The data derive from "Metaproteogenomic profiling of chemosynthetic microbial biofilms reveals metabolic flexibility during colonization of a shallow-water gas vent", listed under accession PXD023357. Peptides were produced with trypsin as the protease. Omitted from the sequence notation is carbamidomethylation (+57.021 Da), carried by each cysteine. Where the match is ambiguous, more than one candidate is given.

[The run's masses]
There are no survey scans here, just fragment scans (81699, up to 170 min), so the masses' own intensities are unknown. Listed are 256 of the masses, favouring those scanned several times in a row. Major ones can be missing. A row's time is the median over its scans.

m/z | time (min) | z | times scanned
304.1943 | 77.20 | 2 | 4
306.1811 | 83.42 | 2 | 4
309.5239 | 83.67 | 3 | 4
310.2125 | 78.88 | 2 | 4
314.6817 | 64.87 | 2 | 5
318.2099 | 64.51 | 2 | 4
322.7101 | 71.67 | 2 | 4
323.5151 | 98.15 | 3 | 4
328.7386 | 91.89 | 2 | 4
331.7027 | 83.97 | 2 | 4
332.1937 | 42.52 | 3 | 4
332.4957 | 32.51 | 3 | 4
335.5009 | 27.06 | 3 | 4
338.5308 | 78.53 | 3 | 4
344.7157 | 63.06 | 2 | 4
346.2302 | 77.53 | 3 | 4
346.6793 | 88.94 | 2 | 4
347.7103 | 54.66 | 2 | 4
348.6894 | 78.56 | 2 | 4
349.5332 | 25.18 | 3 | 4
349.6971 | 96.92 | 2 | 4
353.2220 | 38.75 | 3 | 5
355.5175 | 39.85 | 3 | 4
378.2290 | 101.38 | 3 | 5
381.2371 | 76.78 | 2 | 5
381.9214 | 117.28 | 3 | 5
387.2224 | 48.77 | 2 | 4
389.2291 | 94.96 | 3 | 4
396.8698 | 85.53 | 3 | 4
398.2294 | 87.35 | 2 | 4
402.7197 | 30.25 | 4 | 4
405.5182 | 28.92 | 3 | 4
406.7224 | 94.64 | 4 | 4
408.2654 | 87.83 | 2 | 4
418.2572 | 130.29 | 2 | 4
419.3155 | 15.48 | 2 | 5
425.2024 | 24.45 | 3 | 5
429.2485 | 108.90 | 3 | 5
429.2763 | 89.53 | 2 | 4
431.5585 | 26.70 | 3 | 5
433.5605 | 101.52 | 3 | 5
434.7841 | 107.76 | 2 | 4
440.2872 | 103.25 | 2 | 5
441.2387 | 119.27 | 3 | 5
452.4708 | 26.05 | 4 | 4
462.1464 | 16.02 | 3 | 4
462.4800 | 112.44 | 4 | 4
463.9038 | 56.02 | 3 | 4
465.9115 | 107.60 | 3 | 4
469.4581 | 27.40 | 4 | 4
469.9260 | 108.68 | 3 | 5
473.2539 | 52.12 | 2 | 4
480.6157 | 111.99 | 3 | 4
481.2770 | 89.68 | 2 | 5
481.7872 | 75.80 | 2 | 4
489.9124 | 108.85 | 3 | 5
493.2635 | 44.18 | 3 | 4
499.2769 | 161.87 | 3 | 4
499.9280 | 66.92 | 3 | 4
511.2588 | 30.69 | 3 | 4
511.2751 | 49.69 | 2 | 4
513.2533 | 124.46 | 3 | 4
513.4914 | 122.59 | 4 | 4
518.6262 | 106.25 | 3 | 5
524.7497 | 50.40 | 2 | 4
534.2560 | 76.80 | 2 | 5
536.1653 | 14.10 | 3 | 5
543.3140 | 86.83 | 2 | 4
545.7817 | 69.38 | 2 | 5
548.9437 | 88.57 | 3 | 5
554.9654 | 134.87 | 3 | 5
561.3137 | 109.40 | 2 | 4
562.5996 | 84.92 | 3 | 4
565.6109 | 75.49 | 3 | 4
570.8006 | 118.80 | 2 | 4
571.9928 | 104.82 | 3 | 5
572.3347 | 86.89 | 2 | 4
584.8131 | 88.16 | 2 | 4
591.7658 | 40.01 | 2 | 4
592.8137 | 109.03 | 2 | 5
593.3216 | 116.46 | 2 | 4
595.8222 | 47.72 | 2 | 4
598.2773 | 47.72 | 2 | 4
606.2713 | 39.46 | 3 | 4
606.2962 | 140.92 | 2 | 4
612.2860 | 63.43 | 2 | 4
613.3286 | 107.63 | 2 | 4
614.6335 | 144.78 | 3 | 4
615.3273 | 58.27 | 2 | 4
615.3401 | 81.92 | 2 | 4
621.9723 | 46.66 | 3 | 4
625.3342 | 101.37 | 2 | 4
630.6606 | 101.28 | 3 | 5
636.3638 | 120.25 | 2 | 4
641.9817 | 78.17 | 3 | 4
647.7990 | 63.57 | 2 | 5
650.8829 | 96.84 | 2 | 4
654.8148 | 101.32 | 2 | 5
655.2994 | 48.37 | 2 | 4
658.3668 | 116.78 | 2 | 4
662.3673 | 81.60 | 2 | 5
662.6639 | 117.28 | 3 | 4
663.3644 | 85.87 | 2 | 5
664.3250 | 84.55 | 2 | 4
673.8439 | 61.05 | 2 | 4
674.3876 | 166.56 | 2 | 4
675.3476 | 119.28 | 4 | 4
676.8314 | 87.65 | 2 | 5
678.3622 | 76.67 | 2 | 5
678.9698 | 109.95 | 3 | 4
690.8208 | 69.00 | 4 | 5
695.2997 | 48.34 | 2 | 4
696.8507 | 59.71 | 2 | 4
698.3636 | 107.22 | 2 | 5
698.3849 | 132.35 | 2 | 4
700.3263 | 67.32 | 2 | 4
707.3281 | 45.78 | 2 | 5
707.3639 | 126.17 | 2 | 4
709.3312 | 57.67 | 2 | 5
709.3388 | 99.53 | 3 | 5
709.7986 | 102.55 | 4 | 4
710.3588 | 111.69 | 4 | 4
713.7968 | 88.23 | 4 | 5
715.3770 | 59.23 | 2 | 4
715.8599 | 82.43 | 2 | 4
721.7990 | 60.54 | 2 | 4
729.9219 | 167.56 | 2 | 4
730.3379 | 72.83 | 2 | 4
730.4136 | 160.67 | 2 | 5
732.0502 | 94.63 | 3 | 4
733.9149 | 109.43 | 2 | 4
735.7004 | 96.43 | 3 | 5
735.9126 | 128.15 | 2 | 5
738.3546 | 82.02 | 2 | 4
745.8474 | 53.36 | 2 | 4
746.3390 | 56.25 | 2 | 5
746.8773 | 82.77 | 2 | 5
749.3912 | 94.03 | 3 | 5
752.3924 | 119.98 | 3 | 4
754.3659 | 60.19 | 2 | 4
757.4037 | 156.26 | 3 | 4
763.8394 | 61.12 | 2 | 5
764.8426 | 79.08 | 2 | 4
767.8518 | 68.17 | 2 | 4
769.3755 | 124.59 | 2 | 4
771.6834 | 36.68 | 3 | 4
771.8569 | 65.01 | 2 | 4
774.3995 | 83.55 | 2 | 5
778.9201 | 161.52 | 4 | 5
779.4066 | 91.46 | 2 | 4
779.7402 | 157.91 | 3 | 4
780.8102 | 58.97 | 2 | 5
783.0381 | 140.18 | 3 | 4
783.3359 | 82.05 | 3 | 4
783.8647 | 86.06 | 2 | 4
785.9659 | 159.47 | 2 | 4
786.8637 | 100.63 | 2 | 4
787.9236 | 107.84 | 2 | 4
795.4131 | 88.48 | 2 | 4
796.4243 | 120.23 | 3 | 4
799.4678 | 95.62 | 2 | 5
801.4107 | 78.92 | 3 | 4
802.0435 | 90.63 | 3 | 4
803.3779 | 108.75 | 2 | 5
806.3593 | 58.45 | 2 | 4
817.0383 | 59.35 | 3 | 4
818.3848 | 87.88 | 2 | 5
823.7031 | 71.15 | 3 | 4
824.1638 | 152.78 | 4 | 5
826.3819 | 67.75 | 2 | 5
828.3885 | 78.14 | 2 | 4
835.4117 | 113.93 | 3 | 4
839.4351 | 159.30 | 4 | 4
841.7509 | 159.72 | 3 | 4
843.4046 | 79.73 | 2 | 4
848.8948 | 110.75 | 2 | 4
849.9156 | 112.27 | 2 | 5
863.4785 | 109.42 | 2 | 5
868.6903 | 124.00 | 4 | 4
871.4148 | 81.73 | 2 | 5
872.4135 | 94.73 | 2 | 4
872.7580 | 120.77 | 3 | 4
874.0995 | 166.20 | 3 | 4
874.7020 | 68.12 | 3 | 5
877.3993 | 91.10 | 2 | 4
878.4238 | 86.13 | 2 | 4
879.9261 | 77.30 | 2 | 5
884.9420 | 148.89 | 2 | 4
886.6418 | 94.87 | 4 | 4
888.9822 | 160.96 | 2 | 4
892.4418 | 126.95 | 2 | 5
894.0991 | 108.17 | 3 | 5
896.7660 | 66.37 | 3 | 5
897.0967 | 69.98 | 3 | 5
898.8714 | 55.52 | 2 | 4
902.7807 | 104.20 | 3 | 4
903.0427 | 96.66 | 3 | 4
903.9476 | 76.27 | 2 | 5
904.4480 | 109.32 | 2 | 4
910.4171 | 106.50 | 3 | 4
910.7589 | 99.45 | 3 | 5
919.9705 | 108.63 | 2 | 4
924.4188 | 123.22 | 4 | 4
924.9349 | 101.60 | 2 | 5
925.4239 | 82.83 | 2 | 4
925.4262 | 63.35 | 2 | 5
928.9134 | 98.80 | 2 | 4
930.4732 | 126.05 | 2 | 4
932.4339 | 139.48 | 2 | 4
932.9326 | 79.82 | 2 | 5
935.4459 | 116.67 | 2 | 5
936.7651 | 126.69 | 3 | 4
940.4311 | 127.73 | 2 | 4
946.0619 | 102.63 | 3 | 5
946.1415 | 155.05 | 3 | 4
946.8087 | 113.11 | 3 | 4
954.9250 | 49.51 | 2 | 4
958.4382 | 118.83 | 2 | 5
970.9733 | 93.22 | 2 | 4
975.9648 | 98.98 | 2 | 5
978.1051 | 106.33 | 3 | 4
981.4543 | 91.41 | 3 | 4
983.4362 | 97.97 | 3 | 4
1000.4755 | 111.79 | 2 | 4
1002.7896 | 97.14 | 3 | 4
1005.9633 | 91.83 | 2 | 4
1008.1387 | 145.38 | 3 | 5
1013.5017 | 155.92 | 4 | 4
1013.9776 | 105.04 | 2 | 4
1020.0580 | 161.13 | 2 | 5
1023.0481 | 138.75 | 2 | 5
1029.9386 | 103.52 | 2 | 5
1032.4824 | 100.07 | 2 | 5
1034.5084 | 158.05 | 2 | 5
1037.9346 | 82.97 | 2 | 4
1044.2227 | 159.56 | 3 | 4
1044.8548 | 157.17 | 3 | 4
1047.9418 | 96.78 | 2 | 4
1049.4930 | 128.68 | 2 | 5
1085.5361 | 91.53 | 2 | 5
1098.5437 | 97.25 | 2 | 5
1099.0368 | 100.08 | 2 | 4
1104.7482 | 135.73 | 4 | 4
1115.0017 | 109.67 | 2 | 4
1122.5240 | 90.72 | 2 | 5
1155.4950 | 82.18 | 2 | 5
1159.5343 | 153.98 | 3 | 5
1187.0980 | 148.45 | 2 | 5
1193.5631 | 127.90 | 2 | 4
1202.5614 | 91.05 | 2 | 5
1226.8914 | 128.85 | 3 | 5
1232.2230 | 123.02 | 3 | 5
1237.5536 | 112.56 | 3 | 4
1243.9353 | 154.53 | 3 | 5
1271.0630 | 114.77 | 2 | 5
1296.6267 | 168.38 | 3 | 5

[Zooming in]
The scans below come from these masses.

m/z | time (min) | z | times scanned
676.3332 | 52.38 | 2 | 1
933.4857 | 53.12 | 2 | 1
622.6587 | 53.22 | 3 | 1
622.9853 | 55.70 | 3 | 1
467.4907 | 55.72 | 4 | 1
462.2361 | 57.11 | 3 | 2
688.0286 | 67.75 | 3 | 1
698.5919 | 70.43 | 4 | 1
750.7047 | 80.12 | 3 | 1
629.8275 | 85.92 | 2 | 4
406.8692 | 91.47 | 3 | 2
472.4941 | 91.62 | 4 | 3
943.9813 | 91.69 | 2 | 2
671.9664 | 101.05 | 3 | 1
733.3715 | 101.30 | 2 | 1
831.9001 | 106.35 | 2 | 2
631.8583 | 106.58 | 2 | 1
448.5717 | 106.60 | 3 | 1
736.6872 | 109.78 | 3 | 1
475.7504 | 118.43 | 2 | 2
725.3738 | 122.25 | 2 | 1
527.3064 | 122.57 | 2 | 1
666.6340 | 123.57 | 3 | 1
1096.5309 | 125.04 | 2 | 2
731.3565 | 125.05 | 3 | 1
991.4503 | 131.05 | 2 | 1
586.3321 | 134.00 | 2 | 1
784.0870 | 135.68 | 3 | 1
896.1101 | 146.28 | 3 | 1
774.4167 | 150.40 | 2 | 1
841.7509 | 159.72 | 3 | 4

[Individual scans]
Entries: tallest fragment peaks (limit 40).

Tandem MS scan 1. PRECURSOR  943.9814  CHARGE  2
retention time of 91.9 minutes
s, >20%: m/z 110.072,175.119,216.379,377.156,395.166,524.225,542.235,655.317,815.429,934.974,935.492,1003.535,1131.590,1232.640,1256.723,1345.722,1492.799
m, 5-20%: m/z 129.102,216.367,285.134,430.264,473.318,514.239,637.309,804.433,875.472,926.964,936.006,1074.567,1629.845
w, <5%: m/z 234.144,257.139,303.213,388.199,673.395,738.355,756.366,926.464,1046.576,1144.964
Ion assignments: 110.072 (immonium H); 175.119 (y1); 257.139 (int. HF-CO); 285.134 (int. HF); 303.213 (y2); 377.156 (b3-H2O); 395.166 (b3); 473.318 (y4); 514.239 (a4); 524.225 (b4-H2O); 542.235 (b4); 637.309 (b5-H2O); 655.317 (b5); 673.395 (y6); 738.355 (b6-H2O); 756.366 (b6); 804.433 (y7); 815.429 (y15²⁺); 875.472 (y8); 934.974 (p-H2O²⁺); 1003.535 (y9); 1074.567 (y10); 1131.590 (y11); 1232.640 (y12); 1345.722 (y13); 1492.799 (y14); 1629.845 (y15)
Rank 1: EQHFITGAQAMAEAVKR, very strong, 99%

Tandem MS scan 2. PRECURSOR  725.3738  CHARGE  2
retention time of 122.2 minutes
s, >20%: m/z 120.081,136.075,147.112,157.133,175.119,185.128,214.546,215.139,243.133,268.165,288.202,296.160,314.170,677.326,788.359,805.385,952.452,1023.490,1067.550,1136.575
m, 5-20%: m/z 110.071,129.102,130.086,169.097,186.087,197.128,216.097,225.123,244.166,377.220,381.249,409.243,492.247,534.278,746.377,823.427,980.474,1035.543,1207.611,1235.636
Ion assignments: 120.081 (immonium F); 129.102 (y1-H2O); 130.086 (y1-NH3); 147.112 (y1); 157.133 (int. LA-CO); 185.128 (int. LA); 186.087 (int. QG); 215.139 (a2); 225.123 (b2-H2O); 243.133 (b2); 296.160 (b3-H2O); 314.170 (b3); 377.220 (y3); 409.243 (b4-H2O); 492.247 (y4); 677.326 (y6); 788.359 (y7-NH3); 805.385 (y7); 952.452 (y8); 1023.490 (y9); 1136.575 (y10); 1207.611 (y11)
Rank 1: ELAIAFQGQDMVK, very strong, 99%

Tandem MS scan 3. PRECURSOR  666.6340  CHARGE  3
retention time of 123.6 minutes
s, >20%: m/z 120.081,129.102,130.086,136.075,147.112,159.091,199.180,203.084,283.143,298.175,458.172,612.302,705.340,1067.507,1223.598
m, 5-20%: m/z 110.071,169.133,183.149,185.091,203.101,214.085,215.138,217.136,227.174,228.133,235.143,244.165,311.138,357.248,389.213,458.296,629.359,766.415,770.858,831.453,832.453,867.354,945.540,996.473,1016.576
Ion assignments: 110.071 (immonium H); 120.081 (immonium F); 129.102 (y1-H2O); 130.086 (y1-NH3); 136.075 (immonium Y); 147.112 (y1); 159.091 (immonium W); 228.133 (int. GVA); 283.143 (a2); 311.138 (b2); 357.248 (y3); 458.172 (b3); 612.302 (y12²⁺); 629.359 (y6); 705.340 (y13²⁺); 766.415 (y7); 770.858 (y14²⁺); 996.473 (y9); 1067.507 (y10); 1223.598 (y12)
Rank 1: YFM(ox)MWGVADDHASNPIK, very strong, 98%

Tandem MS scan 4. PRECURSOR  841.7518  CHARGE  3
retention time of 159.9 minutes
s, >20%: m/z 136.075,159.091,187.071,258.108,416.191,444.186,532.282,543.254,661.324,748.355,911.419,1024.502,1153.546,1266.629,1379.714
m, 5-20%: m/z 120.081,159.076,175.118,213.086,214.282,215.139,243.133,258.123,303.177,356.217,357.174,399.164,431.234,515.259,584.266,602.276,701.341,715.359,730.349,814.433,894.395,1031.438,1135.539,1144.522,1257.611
Ion assignments: 136.075 (immonium Y); 159.091 (immonium W); 175.118 (y1); 215.139 (int. IE-CO); 243.133 (int. IE); 258.123 (int. AW); 303.177 (y2); 356.217 (int. IEL); 357.174 (int. DQI); 431.234 (y3); 515.259 (y4-NH3); 532.282 (y4); 661.324 (y5); 730.349 (y6-H2O); 748.355 (y6); 894.395 (y7-NH3); 911.419 (y7); 1024.502 (y8); 1135.539 (y9-H2O); 1153.546 (y9); 1257.611 (b12); 1266.629 (y10)
Rank 1: EAAWVGSTDQIVIELYSETQQR, moderate, 80%; alternatively EAAWVGSTDQVIIELYSETQQR, very weak, 5%

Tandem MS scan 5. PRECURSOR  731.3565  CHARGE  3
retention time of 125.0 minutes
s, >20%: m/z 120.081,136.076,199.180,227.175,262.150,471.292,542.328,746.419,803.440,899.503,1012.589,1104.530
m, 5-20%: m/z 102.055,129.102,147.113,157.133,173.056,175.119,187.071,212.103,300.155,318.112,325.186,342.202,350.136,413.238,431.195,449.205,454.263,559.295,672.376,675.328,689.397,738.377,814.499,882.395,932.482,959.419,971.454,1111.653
Ion assignments: no assignments
Rank 1: unidentified

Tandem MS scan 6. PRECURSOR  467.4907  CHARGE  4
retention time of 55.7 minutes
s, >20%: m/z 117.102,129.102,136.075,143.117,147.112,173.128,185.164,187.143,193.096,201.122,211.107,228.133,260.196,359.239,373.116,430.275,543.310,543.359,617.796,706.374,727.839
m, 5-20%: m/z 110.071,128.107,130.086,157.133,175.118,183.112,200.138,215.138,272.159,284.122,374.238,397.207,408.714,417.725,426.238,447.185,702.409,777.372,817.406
Ion assignments: 110.071 (immonium H); 129.102 (y1-H2O); 130.086 (y1-NH3); 136.075 (immonium Y); 147.112 (y1); 173.128 (a2); 183.112 (b2-H2O); 201.122 (b2); 260.196 (y2); 374.238 (y3); 617.796 (y12²⁺); 727.839 (y14²⁺); 777.372 (y15²⁺)
Rank 1: VTIVGYGSQGHAHAN(deam)NLK, weak, 55%; alternatively VTIVGYGSQ(deam)GHAHANNLK, very weak, 15%; alternatively VTIVGYGSQGHAHANN(deam)LK, very weak, 10%; alternatively something unlisted, very weak, 20%

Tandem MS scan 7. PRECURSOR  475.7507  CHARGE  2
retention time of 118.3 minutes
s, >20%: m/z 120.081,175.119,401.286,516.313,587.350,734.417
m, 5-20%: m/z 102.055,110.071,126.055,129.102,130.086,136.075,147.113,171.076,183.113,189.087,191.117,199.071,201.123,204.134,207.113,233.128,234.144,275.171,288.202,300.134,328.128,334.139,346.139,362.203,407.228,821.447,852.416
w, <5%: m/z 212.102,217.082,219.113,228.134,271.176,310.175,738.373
Ion assignments: no assignments
Rank 1: unidentified

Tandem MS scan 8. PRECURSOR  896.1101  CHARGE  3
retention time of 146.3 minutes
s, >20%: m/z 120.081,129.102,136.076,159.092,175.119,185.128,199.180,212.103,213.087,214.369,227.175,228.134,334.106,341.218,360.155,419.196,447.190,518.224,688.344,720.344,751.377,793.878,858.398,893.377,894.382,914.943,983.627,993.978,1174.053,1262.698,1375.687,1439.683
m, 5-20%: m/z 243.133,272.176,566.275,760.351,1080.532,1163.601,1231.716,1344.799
Ion assignments: 120.081 (immonium F); 175.119 (y1); 185.128 (int. AI); 199.180 (a2); 212.103 (int. NP); 213.087 (int. PD); 227.175 (b2); 228.134 (int. LN); 243.133 (int. IE); 341.218 (b3); 360.155 (int. PDF); 447.190 (int. PDFS); 518.224 (int. PDFSA); 720.344 (y12²⁺); 793.878 (y13²⁺); 858.398 (y14²⁺); 914.943 (y15²⁺); 993.978 (y17²⁺); 1080.532 (y9); 1439.683 (y12)
Rank 1: LLNPDFSAIEFPDFSE(me)E(me)KTMATR, very weak, 15%; alternatively LLNPDFSAIEFPDFSEE(me)K(me)TMATR, very weak, 10%; alternatively LLNPDFSAIEFPDFSE(me)EK(me)TMATR, very weak, 10%; alternatively something unlisted, moderate, 65%

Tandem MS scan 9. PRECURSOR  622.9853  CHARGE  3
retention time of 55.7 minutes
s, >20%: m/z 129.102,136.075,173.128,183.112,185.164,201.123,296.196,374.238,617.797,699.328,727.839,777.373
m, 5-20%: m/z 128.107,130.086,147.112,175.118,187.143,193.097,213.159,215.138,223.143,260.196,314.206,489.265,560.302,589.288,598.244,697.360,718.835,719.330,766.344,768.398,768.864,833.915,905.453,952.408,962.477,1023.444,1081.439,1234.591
Ion assignments: 129.102 (y1-H2O); 130.086 (y1-NH3); 136.075 (immonium Y); 147.112 (y1); 173.128 (a2); 183.112 (b2-H2O); 185.164 (int. IV-CO); 187.143 (int. TI-CO); 201.123 (b2); 213.159 (int. IV); 215.138 (int. TI); 260.196 (y2); 296.196 (b3-H2O); 314.206 (b3); 374.238 (y3); 489.265 (y4); 560.302 (y5); 589.288 (y11²⁺); 617.797 (y12²⁺); 697.360 (y6); 699.328 (y13²⁺); 718.835 (y14-H2O²⁺); 719.330 (y14-NH3²⁺); 727.839 (y14²⁺); 768.398 (y7); 768.864 (y15-NH3²⁺); 777.373 (y15²⁺); 833.915 (y16²⁺); 905.453 (y8); 1234.591 (y12)
Rank 1: VTIVGYGSQGHAHAN(deam)NLK, strong, 90%; alternatively VTIVGYGSQGHAHANN(deam)LK, very weak, 5%

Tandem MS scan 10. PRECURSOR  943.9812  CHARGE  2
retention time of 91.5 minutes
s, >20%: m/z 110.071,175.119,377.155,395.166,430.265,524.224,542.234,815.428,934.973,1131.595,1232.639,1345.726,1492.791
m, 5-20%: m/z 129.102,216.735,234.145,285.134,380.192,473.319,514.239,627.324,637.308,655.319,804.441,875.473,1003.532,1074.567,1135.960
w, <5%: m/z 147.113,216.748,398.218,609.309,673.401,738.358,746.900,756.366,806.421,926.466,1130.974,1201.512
The same precursor as scan 1 and at about the same time. Recurring here: that scan's y8, y9, y10, y11, y12, y13, y14 and y15²⁺.
Ion assignments: 110.071 (immonium H); 175.119 (y1); 285.134 (int. HF); 377.155 (b3-H2O); 395.166 (b3); 398.218 (int. HFI); 473.319 (y4); 514.239 (a4); 524.224 (b4-H2O); 542.234 (b4); 627.324 (a5); 637.308 (b5-H2O); 655.319 (b5); 673.401 (y6); 738.358 (b6-H2O); 746.900 (y14²⁺); 756.366 (b6); 804.441 (y7); 806.421 (y15-H2O²⁺); 815.428 (y15²⁺); 875.473 (y8); 934.973 (p-H2O²⁺); 1003.532 (y9); 1074.567 (y10); 1131.595 (y11); 1232.639 (y12); 1345.726 (y13); 1492.791 (y14)
Rank 1: EQHFITGAQAMAEAVKR, very strong, 99%

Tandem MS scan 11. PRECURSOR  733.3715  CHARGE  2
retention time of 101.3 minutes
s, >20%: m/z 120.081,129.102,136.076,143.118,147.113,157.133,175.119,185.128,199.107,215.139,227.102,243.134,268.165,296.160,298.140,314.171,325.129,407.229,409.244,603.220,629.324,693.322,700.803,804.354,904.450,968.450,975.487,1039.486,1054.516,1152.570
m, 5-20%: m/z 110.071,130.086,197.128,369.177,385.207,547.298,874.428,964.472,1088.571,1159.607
Against scan 2, this peptide measures about 16.00 Da heavier. Shared peaks include scan 2's b2, b3 and y1. Moved by the same mass: that scan's y6 to 693.322, y8 to 968.450, y9 to 1039.486, y10 to 1152.570.
Ion assignments: 120.081 (immonium F); 129.102 (y1-H2O); 130.086 (y1-NH3); 147.113 (y1); 157.133 (int. LA-CO); 185.128 (int. LA); 215.139 (a2); 243.134 (b2); 296.160 (b3-H2O); 314.171 (b3); 409.244 (b4-H2O); 629.324 (y6-CH4SO); 693.322 (y6); 804.354 (y7-NH3); 904.450 (y8-CH4SO); 968.450 (y8); 975.487 (y9-CH4SO); 1039.486 (y9); 1088.571 (y10-CH4SO); 1152.570 (y10); 1159.607 (y11-CH4SO)
Rank 1: ELAIAFQGQDM(ox)VK, very strong, 99%

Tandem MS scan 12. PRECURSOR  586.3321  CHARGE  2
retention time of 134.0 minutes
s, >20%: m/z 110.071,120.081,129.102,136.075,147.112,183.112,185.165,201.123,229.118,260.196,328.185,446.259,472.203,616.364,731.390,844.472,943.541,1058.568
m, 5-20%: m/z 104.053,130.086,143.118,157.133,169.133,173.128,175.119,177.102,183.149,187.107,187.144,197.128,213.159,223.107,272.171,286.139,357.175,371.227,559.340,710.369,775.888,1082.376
Ion assignments: 129.102 (y1-H2O); 130.086 (y1-NH3); 147.112 (y1); 185.165 (int. VL-CO); 201.123 (a2); 213.159 (int. VL); 229.118 (b2); 260.196 (y2); 286.139 (int. LDG); 328.185 (b3); 357.175 (int. GIDA); 446.259 (y4); 559.340 (y5); 616.364 (y6); 731.390 (y7); 844.472 (y8); 943.541 (y9); 1058.568 (y10)
Rank 1: LDVLDGIDAIK, very strong, 99%

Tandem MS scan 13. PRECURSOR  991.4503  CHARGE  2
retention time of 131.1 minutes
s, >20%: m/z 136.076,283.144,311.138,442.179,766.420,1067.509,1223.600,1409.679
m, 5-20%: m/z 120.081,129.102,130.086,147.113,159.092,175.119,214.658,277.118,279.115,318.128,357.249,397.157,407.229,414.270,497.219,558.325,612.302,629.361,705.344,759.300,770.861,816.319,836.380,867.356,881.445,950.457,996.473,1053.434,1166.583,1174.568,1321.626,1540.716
Compared with scan 3, this peptide measures about 15.99 Da lighter. Shared peaks include scan 3's y6, y7, y9, y10, y12, y12²⁺, y13²⁺ and y14²⁺. Shifted by that mass: scan 3's b3 to 442.179.
Ion assignments: 120.081 (immonium F); 129.102 (y1-H2O); 130.086 (y1-NH3); 136.076 (immonium Y); 147.113 (y1); 159.092 (immonium W); 279.115 (int. FM); 283.144 (a2); 311.138 (b2); 318.128 (int. MW); 357.249 (y3); 442.179 (b3); 558.325 (y5); 612.302 (y12²⁺); 629.361 (y6); 705.344 (y13²⁺); 759.300 (b5); 766.420 (y7); 770.861 (y14²⁺); 816.319 (b6); 836.380 (y15²⁺); 881.445 (y8); 996.473 (y9); 1067.509 (y10); 1166.583 (y11); 1223.600 (y12); 1409.679 (y13); 1540.716 (y14)
Rank 1: YFMMWGVADDHASNPIK, very strong, 99%

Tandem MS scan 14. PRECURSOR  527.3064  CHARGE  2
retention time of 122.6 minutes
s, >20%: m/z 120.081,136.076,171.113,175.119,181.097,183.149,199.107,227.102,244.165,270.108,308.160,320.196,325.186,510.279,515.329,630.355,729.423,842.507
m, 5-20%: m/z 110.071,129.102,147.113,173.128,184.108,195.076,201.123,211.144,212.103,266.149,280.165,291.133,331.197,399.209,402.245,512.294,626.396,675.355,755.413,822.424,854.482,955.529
Ion assignments: 175.119 (y1); 184.108 (a2); 195.076 (b2-NH3); 212.103 (b2); 308.160 (b3-NH3); 325.186 (b3); 402.245 (y3); 630.355 (y5); 729.423 (y6); 842.507 (y7)
Rank 1: NPIVEVLNR, very strong, 98%

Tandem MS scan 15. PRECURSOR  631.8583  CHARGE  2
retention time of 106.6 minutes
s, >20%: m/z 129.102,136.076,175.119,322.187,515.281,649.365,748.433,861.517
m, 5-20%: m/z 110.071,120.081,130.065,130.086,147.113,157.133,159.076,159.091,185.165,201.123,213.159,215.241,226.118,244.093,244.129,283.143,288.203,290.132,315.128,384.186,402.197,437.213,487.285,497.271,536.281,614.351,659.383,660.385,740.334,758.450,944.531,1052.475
Ion assignments: 120.081 (immonium F); 159.076 (b2); 175.119 (y1); 185.165 (int. LV-CO); 213.159 (int. LV); 244.129 (int. DK); 322.187 (y2); 384.186 (b4-H2O); 402.197 (b4); 437.213 (y3); 487.285 (a5); 497.271 (b5-H2O); 515.281 (b5); 536.281 (y4); 614.351 (b6); 649.365 (y5); 748.433 (y6); 861.517 (y7)
Rank 1: ASDKLVLVDFR, very strong, 99%

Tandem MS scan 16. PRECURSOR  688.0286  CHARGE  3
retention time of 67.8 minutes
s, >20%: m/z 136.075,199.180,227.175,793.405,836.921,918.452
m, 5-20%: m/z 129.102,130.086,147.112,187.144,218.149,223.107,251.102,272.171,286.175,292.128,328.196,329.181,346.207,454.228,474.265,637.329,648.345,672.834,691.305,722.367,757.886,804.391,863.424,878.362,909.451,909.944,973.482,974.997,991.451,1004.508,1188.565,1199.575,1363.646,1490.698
Ion assignments: 136.075 (immonium Y); 199.180 (a2); 223.107 (int. YS-CO); 227.175 (b2); 251.102 (int. YS); 292.128 (int. YQ); 328.196 (y3-H2O); 329.181 (y3-NH3); 346.207 (y3); 474.265 (y4); 637.329 (y5); 672.834 (y11²⁺); 722.367 (y12²⁺); 757.886 (y13²⁺); 793.405 (y14²⁺); 836.921 (y15²⁺); 863.424 (y7); 909.451 (y16-H2O²⁺); 909.944 (y16-NH3²⁺); 918.452 (y16²⁺); 974.997 (y17²⁺); 1188.565 (y10)
Rank 1: IIYSAAVRPNNPEYQKAQ, very strong, 99%

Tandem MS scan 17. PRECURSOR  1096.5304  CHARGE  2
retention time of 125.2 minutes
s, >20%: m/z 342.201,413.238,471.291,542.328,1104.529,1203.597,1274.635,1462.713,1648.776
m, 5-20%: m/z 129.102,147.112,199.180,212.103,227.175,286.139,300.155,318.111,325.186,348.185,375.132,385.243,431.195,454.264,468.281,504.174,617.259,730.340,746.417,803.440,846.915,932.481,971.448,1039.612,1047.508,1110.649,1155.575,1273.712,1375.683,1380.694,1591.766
Ion assignments: no assignments
Rank 1: no confident match

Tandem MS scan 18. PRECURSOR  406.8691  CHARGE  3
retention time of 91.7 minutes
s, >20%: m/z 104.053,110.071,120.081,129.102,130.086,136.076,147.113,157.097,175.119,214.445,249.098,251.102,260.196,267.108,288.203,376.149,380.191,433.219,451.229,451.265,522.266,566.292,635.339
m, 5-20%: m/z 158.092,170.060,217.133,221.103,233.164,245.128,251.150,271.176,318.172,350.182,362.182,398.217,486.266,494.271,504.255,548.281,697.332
Ion assignments: 104.053 (immonium M); 110.071 (immonium H); 136.076 (immonium Y); 158.092 (y1-NH3); 175.119 (y1); 249.098 (b2-H2O); 251.150 (int. HL); 267.108 (b2); 271.176 (y2-NH3); 288.203 (y2); 362.182 (b3-H2O); 380.191 (b3); 433.219 (b4-H2O); 451.229 (b4); 451.265 (y3); 494.271 (a5); 504.255 (b5-H2O); 522.266 (b5); 548.281 (y4-H2O); 566.292 (y4); 697.332 (y5)
Rank 1: EHLAAMDYLR, very strong, 99%

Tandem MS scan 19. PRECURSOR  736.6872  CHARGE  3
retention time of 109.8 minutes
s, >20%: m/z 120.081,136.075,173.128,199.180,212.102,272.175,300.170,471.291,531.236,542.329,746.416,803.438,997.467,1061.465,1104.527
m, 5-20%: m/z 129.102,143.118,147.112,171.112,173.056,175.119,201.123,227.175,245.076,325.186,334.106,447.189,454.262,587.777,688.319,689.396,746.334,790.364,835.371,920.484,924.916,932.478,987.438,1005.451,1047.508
Ion assignments: 120.081 (immonium F); 129.102 (y1-H2O); 143.118 (int. AV-CO); 147.112 (y1); 171.112 (int. AV); 173.056 (int. GD); 199.180 (a2); 212.102 (int. PN); 227.175 (b2); 245.076 (int. DE); 325.186 (int. PNL); 334.106 (int. D(me)GM(ox)); 447.189 (int. ID(me)GM(ox)); 454.262 (y4-NH3); 471.291 (y4); 542.329 (y5); 689.396 (y6); 746.334 (b7); 746.416 (y7); 803.438 (y8); 932.478 (y9); 987.438 (b10-H2O); 1005.451 (b10); 1047.508 (y10); 1104.527 (b11)
Rank 1: IID(me)GM(ox)GESTAVGDEGGFAPNLK, weak, 60%; alternatively IIDGM(ox)GE(me)STAVGDEGGFAPNLK, very weak, 25%

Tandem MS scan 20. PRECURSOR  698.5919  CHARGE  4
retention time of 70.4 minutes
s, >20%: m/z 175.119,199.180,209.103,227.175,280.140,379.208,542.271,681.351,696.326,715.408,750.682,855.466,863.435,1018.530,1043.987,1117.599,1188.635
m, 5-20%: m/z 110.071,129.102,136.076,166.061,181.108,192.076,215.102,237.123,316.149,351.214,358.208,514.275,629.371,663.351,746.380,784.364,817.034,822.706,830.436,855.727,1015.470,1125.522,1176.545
Ion assignments: 110.071 (immonium H); 136.076 (immonium Y); 175.119 (y1); 199.180 (a2); 227.175 (b2); 316.149 (int. VDT); 358.208 (y6²⁺); 696.326 (y21³⁺); 715.408 (y6); 746.380 (y15²⁺); 750.682 (y22³⁺); 784.364 (y23³⁺); 822.706 (y24³⁺); 830.436 (y7); 855.727 (y25³⁺); 863.435 (y17²⁺); 1015.470 (y20²⁺); 1043.987 (y21²⁺); 1125.522 (y22²⁺)
Rank 1: IIVDTYGGSCPHGGGAFSGKDPTKVDR, strong, 90%

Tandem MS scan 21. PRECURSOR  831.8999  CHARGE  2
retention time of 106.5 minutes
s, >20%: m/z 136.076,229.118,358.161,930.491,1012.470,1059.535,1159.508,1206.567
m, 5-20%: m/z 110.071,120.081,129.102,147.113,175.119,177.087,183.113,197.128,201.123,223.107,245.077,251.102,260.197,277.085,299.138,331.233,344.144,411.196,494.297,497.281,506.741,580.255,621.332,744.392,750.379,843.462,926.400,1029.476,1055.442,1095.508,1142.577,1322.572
Ion assignments: no assignments
Rank 1: unidentified

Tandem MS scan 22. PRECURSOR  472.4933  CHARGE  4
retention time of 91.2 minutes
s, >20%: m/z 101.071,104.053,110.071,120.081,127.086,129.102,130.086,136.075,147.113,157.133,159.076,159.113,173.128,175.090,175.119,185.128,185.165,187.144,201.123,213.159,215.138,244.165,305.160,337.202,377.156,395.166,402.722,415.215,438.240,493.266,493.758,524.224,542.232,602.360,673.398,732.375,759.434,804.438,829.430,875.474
Same neutral mass as scan 10, at another charge and at about the same time. The peaks in common include that scan's b3, b4, y1, y6, y7 and y8.
Ion assignments: 101.071 (immonium Q); 104.053 (immonium M); 110.071 (immonium H); 120.081 (immonium F); 159.076 (int. TG); 175.119 (y1); 187.144 (int. IT-CO); 215.138 (int. IT); 337.202 (y6²⁺); 377.156 (b3-H2O); 395.166 (b3); 402.722 (y7²⁺); 438.240 (y8²⁺); 493.266 (y9-H2O²⁺); 493.758 (y9-NH3²⁺); 524.224 (b4-H2O); 542.232 (b4); 602.360 (y5); 673.398 (y6); 804.438 (y7); 875.474 (y8)
Rank 1: EQHFITGAQAMAEAVKR, strong, 90%

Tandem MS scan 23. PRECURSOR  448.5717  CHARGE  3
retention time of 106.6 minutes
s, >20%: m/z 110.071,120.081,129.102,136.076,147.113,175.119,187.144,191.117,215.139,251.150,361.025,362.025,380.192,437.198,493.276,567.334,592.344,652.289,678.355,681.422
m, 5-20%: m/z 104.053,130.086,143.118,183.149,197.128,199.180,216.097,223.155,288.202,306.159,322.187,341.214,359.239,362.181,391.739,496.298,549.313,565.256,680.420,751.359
Ion assignments: 104.053 (immonium M); 110.071 (immonium H); 175.119 (y1); 223.155 (a2); 251.150 (b2); 306.159 (y2); 362.181 (b3-H2O); 380.192 (b3); 437.198 (y3); 493.276 (b4); 565.256 (y4); 592.344 (b5); 652.289 (y5); 751.359 (y6)
Rank 1: HIEIVVSQMMR as its M+1 isotope, very strong, 99%

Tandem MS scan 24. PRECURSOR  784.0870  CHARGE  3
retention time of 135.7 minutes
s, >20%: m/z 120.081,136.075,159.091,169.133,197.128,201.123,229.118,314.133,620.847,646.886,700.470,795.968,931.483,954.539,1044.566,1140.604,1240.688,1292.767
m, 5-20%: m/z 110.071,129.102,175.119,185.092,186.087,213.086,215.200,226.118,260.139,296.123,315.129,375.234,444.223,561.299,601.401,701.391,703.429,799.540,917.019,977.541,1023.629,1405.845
Ion assignments: 110.071 (immonium H); 159.091 (immonium W); 175.119 (y1); 213.086 (b2-H2O); 314.133 (b3-H2O); 375.234 (y3); 601.401 (y5); 646.886 (y12²⁺); 700.470 (y6); 703.429 (y13²⁺); 795.968 (y15²⁺); 799.540 (y7); 917.019 (y18²⁺); 1023.629 (y9); 1292.767 (y12); 1405.845 (y13)
Rank 1: ETTWGGQGQLPTASHVVLILSR, strong, 90%

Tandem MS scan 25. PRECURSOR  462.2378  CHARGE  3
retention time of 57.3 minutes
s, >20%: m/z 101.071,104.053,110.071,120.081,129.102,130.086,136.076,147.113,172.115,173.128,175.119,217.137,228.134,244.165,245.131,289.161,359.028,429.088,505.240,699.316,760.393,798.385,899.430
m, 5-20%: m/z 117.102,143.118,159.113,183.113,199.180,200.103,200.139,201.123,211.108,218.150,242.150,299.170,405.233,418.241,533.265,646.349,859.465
Ion assignments: 101.071 (immonium Q); 104.053 (immonium M); 110.071 (immonium H); 175.119 (y1); 217.137 (a2); 245.131 (b2); 289.161 (y2); 505.240 (y4); 699.316 (y6); 798.385 (y7); 899.430 (y8)
Rank 1: MIIQTVGHTDNR, very strong, 99%

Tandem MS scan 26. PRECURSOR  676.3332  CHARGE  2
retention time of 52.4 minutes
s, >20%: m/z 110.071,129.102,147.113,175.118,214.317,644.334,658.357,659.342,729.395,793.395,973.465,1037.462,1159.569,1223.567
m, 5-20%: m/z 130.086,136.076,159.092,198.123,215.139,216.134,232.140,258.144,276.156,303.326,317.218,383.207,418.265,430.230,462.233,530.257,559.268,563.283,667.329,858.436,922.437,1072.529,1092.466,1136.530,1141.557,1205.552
Ion assignments: 129.102 (y1-H2O); 130.086 (y1-NH3); 147.113 (y1); 198.123 (b2-H2O); 216.134 (b2); 317.218 (y3); 418.265 (y4); 430.230 (b4); 559.268 (b5)
Rank 1: KSVDEPM(ox)ETGIK as its M+2 isotope, strong, 85%; alternatively something unlisted, very weak, 15%

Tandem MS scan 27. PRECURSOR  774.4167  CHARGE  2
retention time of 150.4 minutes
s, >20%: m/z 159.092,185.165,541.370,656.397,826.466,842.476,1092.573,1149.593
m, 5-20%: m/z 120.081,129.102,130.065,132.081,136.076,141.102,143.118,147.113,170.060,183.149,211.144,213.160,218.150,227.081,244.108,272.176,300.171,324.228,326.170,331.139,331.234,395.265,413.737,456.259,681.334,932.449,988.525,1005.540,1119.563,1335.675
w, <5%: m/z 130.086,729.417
Ion assignments: 129.102 (y1-H2O); 130.086 (y1-NH3); 136.076 (immonium Y); 147.113 (y1); 159.092 (immonium W); 183.149 (int. PL-CO); 185.165 (a2); 211.144 (int. PL); 213.160 (b2); 218.150 (y2); 244.108 (int. WG); 272.176 (int. IW-CO); 300.171 (int. IW); 324.228 (int. PLL); 326.170 (int. DPL); 331.139 (int. WGS); 331.234 (y3); 395.265 (int. PLLA); 456.259 (b4); 541.370 (y5); 656.397 (y6); 842.476 (y7); 1005.540 (y8); 1092.573 (y9); 1149.593 (y10); 1335.675 (y11)
Rank 1: VIWGSYWDPLLAK, weak, 50%; alternatively VLWGSYWDPLLAK, weak, 50%

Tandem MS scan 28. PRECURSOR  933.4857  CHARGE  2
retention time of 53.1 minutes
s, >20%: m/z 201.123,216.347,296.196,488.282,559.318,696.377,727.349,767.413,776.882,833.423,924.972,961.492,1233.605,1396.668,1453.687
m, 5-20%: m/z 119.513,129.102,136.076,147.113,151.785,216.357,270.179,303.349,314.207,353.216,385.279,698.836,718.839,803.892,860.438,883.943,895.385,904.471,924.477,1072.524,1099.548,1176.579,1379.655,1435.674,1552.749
Relative to scan 9, the neutral mass is about 0.98 Da lighter. The peaks in common include that scan's b2, b3 and y1. Shifted by that mass: scan 9's y4 to 488.282, y5 to 559.318, y6 to 696.377, y7 to 767.413, y8 to 904.471.
Ion assignments: 129.102 (y1-H2O); 136.076 (immonium Y); 147.113 (y1); 201.123 (b2); 270.179 (int. IVG); 296.196 (b3-H2O); 314.207 (b3); 488.282 (y4); 559.318 (y5); 696.377 (y6); 698.836 (y13²⁺); 718.839 (y14-NH3²⁺); 727.349 (y14²⁺); 767.413 (y7); 776.882 (y15²⁺); 803.892 (b16²⁺); 833.423 (y16²⁺); 860.438 (b17²⁺); 883.943 (y17²⁺); 904.471 (y8); 924.477 (p-H2O²⁺); 924.972 (p-NH3²⁺); 961.492 (y9); 1072.524 (y10-NH3); 1099.548 (b11); 1176.579 (y11); 1233.605 (y12); 1396.668 (y13); 1435.674 (y14-H2O); 1453.687 (y14); 1552.749 (y15)
Rank 1: VTIVGYGSQGHAHANNLK, very strong, 99%

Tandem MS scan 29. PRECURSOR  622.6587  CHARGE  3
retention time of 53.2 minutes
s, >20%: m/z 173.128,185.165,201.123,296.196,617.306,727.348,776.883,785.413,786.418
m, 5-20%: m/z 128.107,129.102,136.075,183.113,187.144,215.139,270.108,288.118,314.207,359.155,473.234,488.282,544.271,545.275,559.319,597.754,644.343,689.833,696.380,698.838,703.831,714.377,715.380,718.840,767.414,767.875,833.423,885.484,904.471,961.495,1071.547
The same neutral mass as scan 28, at another charge and at about the same time. Recurring here: that scan's y6, y7, y8, y9, y13²⁺, y14²⁺, y15²⁺ and y16²⁺.
Ion assignments: 129.102 (y1-H2O); 136.075 (immonium Y); 173.128 (a2); 183.113 (b2-H2O); 187.144 (int. TI-CO); 201.123 (b2); 215.139 (int. TI); 296.196 (b3-H2O); 314.207 (b3); 488.282 (y4); 545.275 (y10²⁺); 559.319 (y5); 617.306 (y12²⁺); 689.833 (y13-H2O²⁺); 696.380 (y6); 698.838 (y13²⁺); 718.840 (y14-NH3²⁺); 727.348 (y14²⁺); 767.414 (y7); 767.875 (y15-H2O²⁺); 776.883 (y15²⁺); 833.423 (y16²⁺); 904.471 (y8); 961.495 (y9)
Rank 1: VTIVGYGSQGHAHANNLK, very strong, 99%

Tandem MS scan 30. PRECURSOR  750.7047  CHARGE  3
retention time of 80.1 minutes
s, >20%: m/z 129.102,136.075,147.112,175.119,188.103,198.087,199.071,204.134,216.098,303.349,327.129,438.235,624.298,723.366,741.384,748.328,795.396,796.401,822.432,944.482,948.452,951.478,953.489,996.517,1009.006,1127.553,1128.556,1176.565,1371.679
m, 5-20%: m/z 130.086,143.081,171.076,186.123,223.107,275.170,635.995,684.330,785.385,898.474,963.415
Ion assignments: 129.102 (y1-H2O); 130.086 (y1-NH3); 136.075 (immonium Y); 147.112 (y1); 186.123 (y2-H2O); 188.103 (a2); 198.087 (b2-H2O); 199.071 (b2-NH3); 204.134 (y2); 216.098 (b2); 275.170 (y3); 327.129 (b3-H2O); 438.235 (y4); 624.298 (y6); 635.995 (y17³⁺); 723.366 (y7); 822.432 (y8); 944.482 (y17-H2O²⁺); 951.478 (y9); 953.489 (y17²⁺); 1009.006 (y18-H2O²⁺)
Rank 1: NTEPNTHTYKLEVVGQ(deam)YAGK, very strong, 98%

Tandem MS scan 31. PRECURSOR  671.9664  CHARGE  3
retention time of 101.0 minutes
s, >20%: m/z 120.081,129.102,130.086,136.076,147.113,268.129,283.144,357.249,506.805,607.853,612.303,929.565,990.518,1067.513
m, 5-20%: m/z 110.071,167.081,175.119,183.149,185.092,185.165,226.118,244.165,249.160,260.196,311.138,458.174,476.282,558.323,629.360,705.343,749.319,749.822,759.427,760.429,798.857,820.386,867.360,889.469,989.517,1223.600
Compared with scan 3, this peptide measures about 16.00 Da heavier. The peaks in common include scan 3's b3, y1, y3, y6, y10, y12, y12²⁺ and y13²⁺.
Ion assignments: 110.071 (immonium H); 120.081 (immonium F); 129.102 (y1-H2O); 130.086 (y1-NH3); 136.076 (immonium Y); 147.113 (y1); 260.196 (y2); 283.144 (a2); 311.138 (b2); 357.249 (y3); 458.174 (b3); 558.323 (y5); 612.303 (y12²⁺); 629.360 (y6); 705.343 (y13²⁺); 1067.513 (y10); 1223.600 (y12)
Rank 1: YFM(ox)M(ox)WGVADDHASNPIK, very strong, 99%

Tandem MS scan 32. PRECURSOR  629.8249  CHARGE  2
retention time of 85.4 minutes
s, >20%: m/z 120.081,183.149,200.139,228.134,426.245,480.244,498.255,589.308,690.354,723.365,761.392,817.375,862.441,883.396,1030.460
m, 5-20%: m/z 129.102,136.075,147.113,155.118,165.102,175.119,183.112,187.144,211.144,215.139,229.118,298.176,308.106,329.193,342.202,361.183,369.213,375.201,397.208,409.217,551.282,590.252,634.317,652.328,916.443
Ion assignments: 136.075 (immonium Y); 175.119 (y1); 187.144 (int. TL-CO); 215.139 (int. TL); 329.193 (y3); 369.213 (a4); 397.208 (b4); 409.217 (y4-NH3); 426.245 (y4); 480.244 (b5-H2O); 498.255 (b5); 551.282 (b6-H2O); 589.308 (y5); 652.328 (b7-H2O); 690.354 (y6); 761.392 (y7); 862.441 (y8)
Rank 1: (pyro)-QATLTATYPPGR, very strong, 99%

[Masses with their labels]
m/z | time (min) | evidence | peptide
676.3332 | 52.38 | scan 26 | KSVDEPM(ox)ETGIK as its M+2 isotope
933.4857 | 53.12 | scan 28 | VTIVGYGSQGHAHANNLK
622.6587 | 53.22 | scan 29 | VTIVGYGSQGHAHANNLK
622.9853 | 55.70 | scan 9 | VTIVGYGSQGHAHAN(deam)NLK (site uncertain)
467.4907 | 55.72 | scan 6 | VTIVGYGSQGHAHAN(deam)NLK (site uncertain)
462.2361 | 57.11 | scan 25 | MIIQTVGHTDNR
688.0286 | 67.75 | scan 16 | IIYSAAVRPNNPEYQKAQ
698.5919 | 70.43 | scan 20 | IIVDTYGGSCPHGGGAFSGKDPTKVDR
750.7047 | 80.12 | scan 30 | NTEPNTHTYKLEVVGQ(deam)YAGK
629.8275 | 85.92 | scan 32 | (pyro)-QATLTATYPPGR
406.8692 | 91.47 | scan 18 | EHLAAMDYLR
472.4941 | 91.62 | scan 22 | EQHFITGAQAMAEAVKR
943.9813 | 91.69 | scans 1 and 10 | EQHFITGAQAMAEAVKR
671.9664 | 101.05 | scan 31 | YFM(ox)M(ox)WGVADDHASNPIK
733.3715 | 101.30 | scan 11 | ELAIAFQGQDM(ox)VK
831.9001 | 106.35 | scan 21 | unlabelled
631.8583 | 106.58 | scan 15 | ASDKLVLVDFR
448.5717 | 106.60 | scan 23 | HIEIVVSQMMR as its M+1 isotope
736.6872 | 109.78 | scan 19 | IID(me)GM(ox)GESTAVGDEGGFAPNLK (site uncertain)
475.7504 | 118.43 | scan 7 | unlabelled
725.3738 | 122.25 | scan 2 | ELAIAFQGQDMVK
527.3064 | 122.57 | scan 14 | NPIVEVLNR
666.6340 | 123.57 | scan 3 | YFM(ox)MWGVADDHASNPIK
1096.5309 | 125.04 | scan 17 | unlabelled
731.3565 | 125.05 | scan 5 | unlabelled
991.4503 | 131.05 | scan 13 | YFMMWGVADDHASNPIK
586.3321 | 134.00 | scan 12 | LDVLDGIDAIK
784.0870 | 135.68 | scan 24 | ETTWGGQGQLPTASHVVLILSR
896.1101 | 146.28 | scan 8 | LLNPDFSAIEFPDFSE(me)E(me)KTMATR (only a guess)
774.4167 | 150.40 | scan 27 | VIWGSYWDPLLAK (I or L uncertain)
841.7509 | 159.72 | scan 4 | EAAWVGSTDQIVIELYSETQQR (uncertain)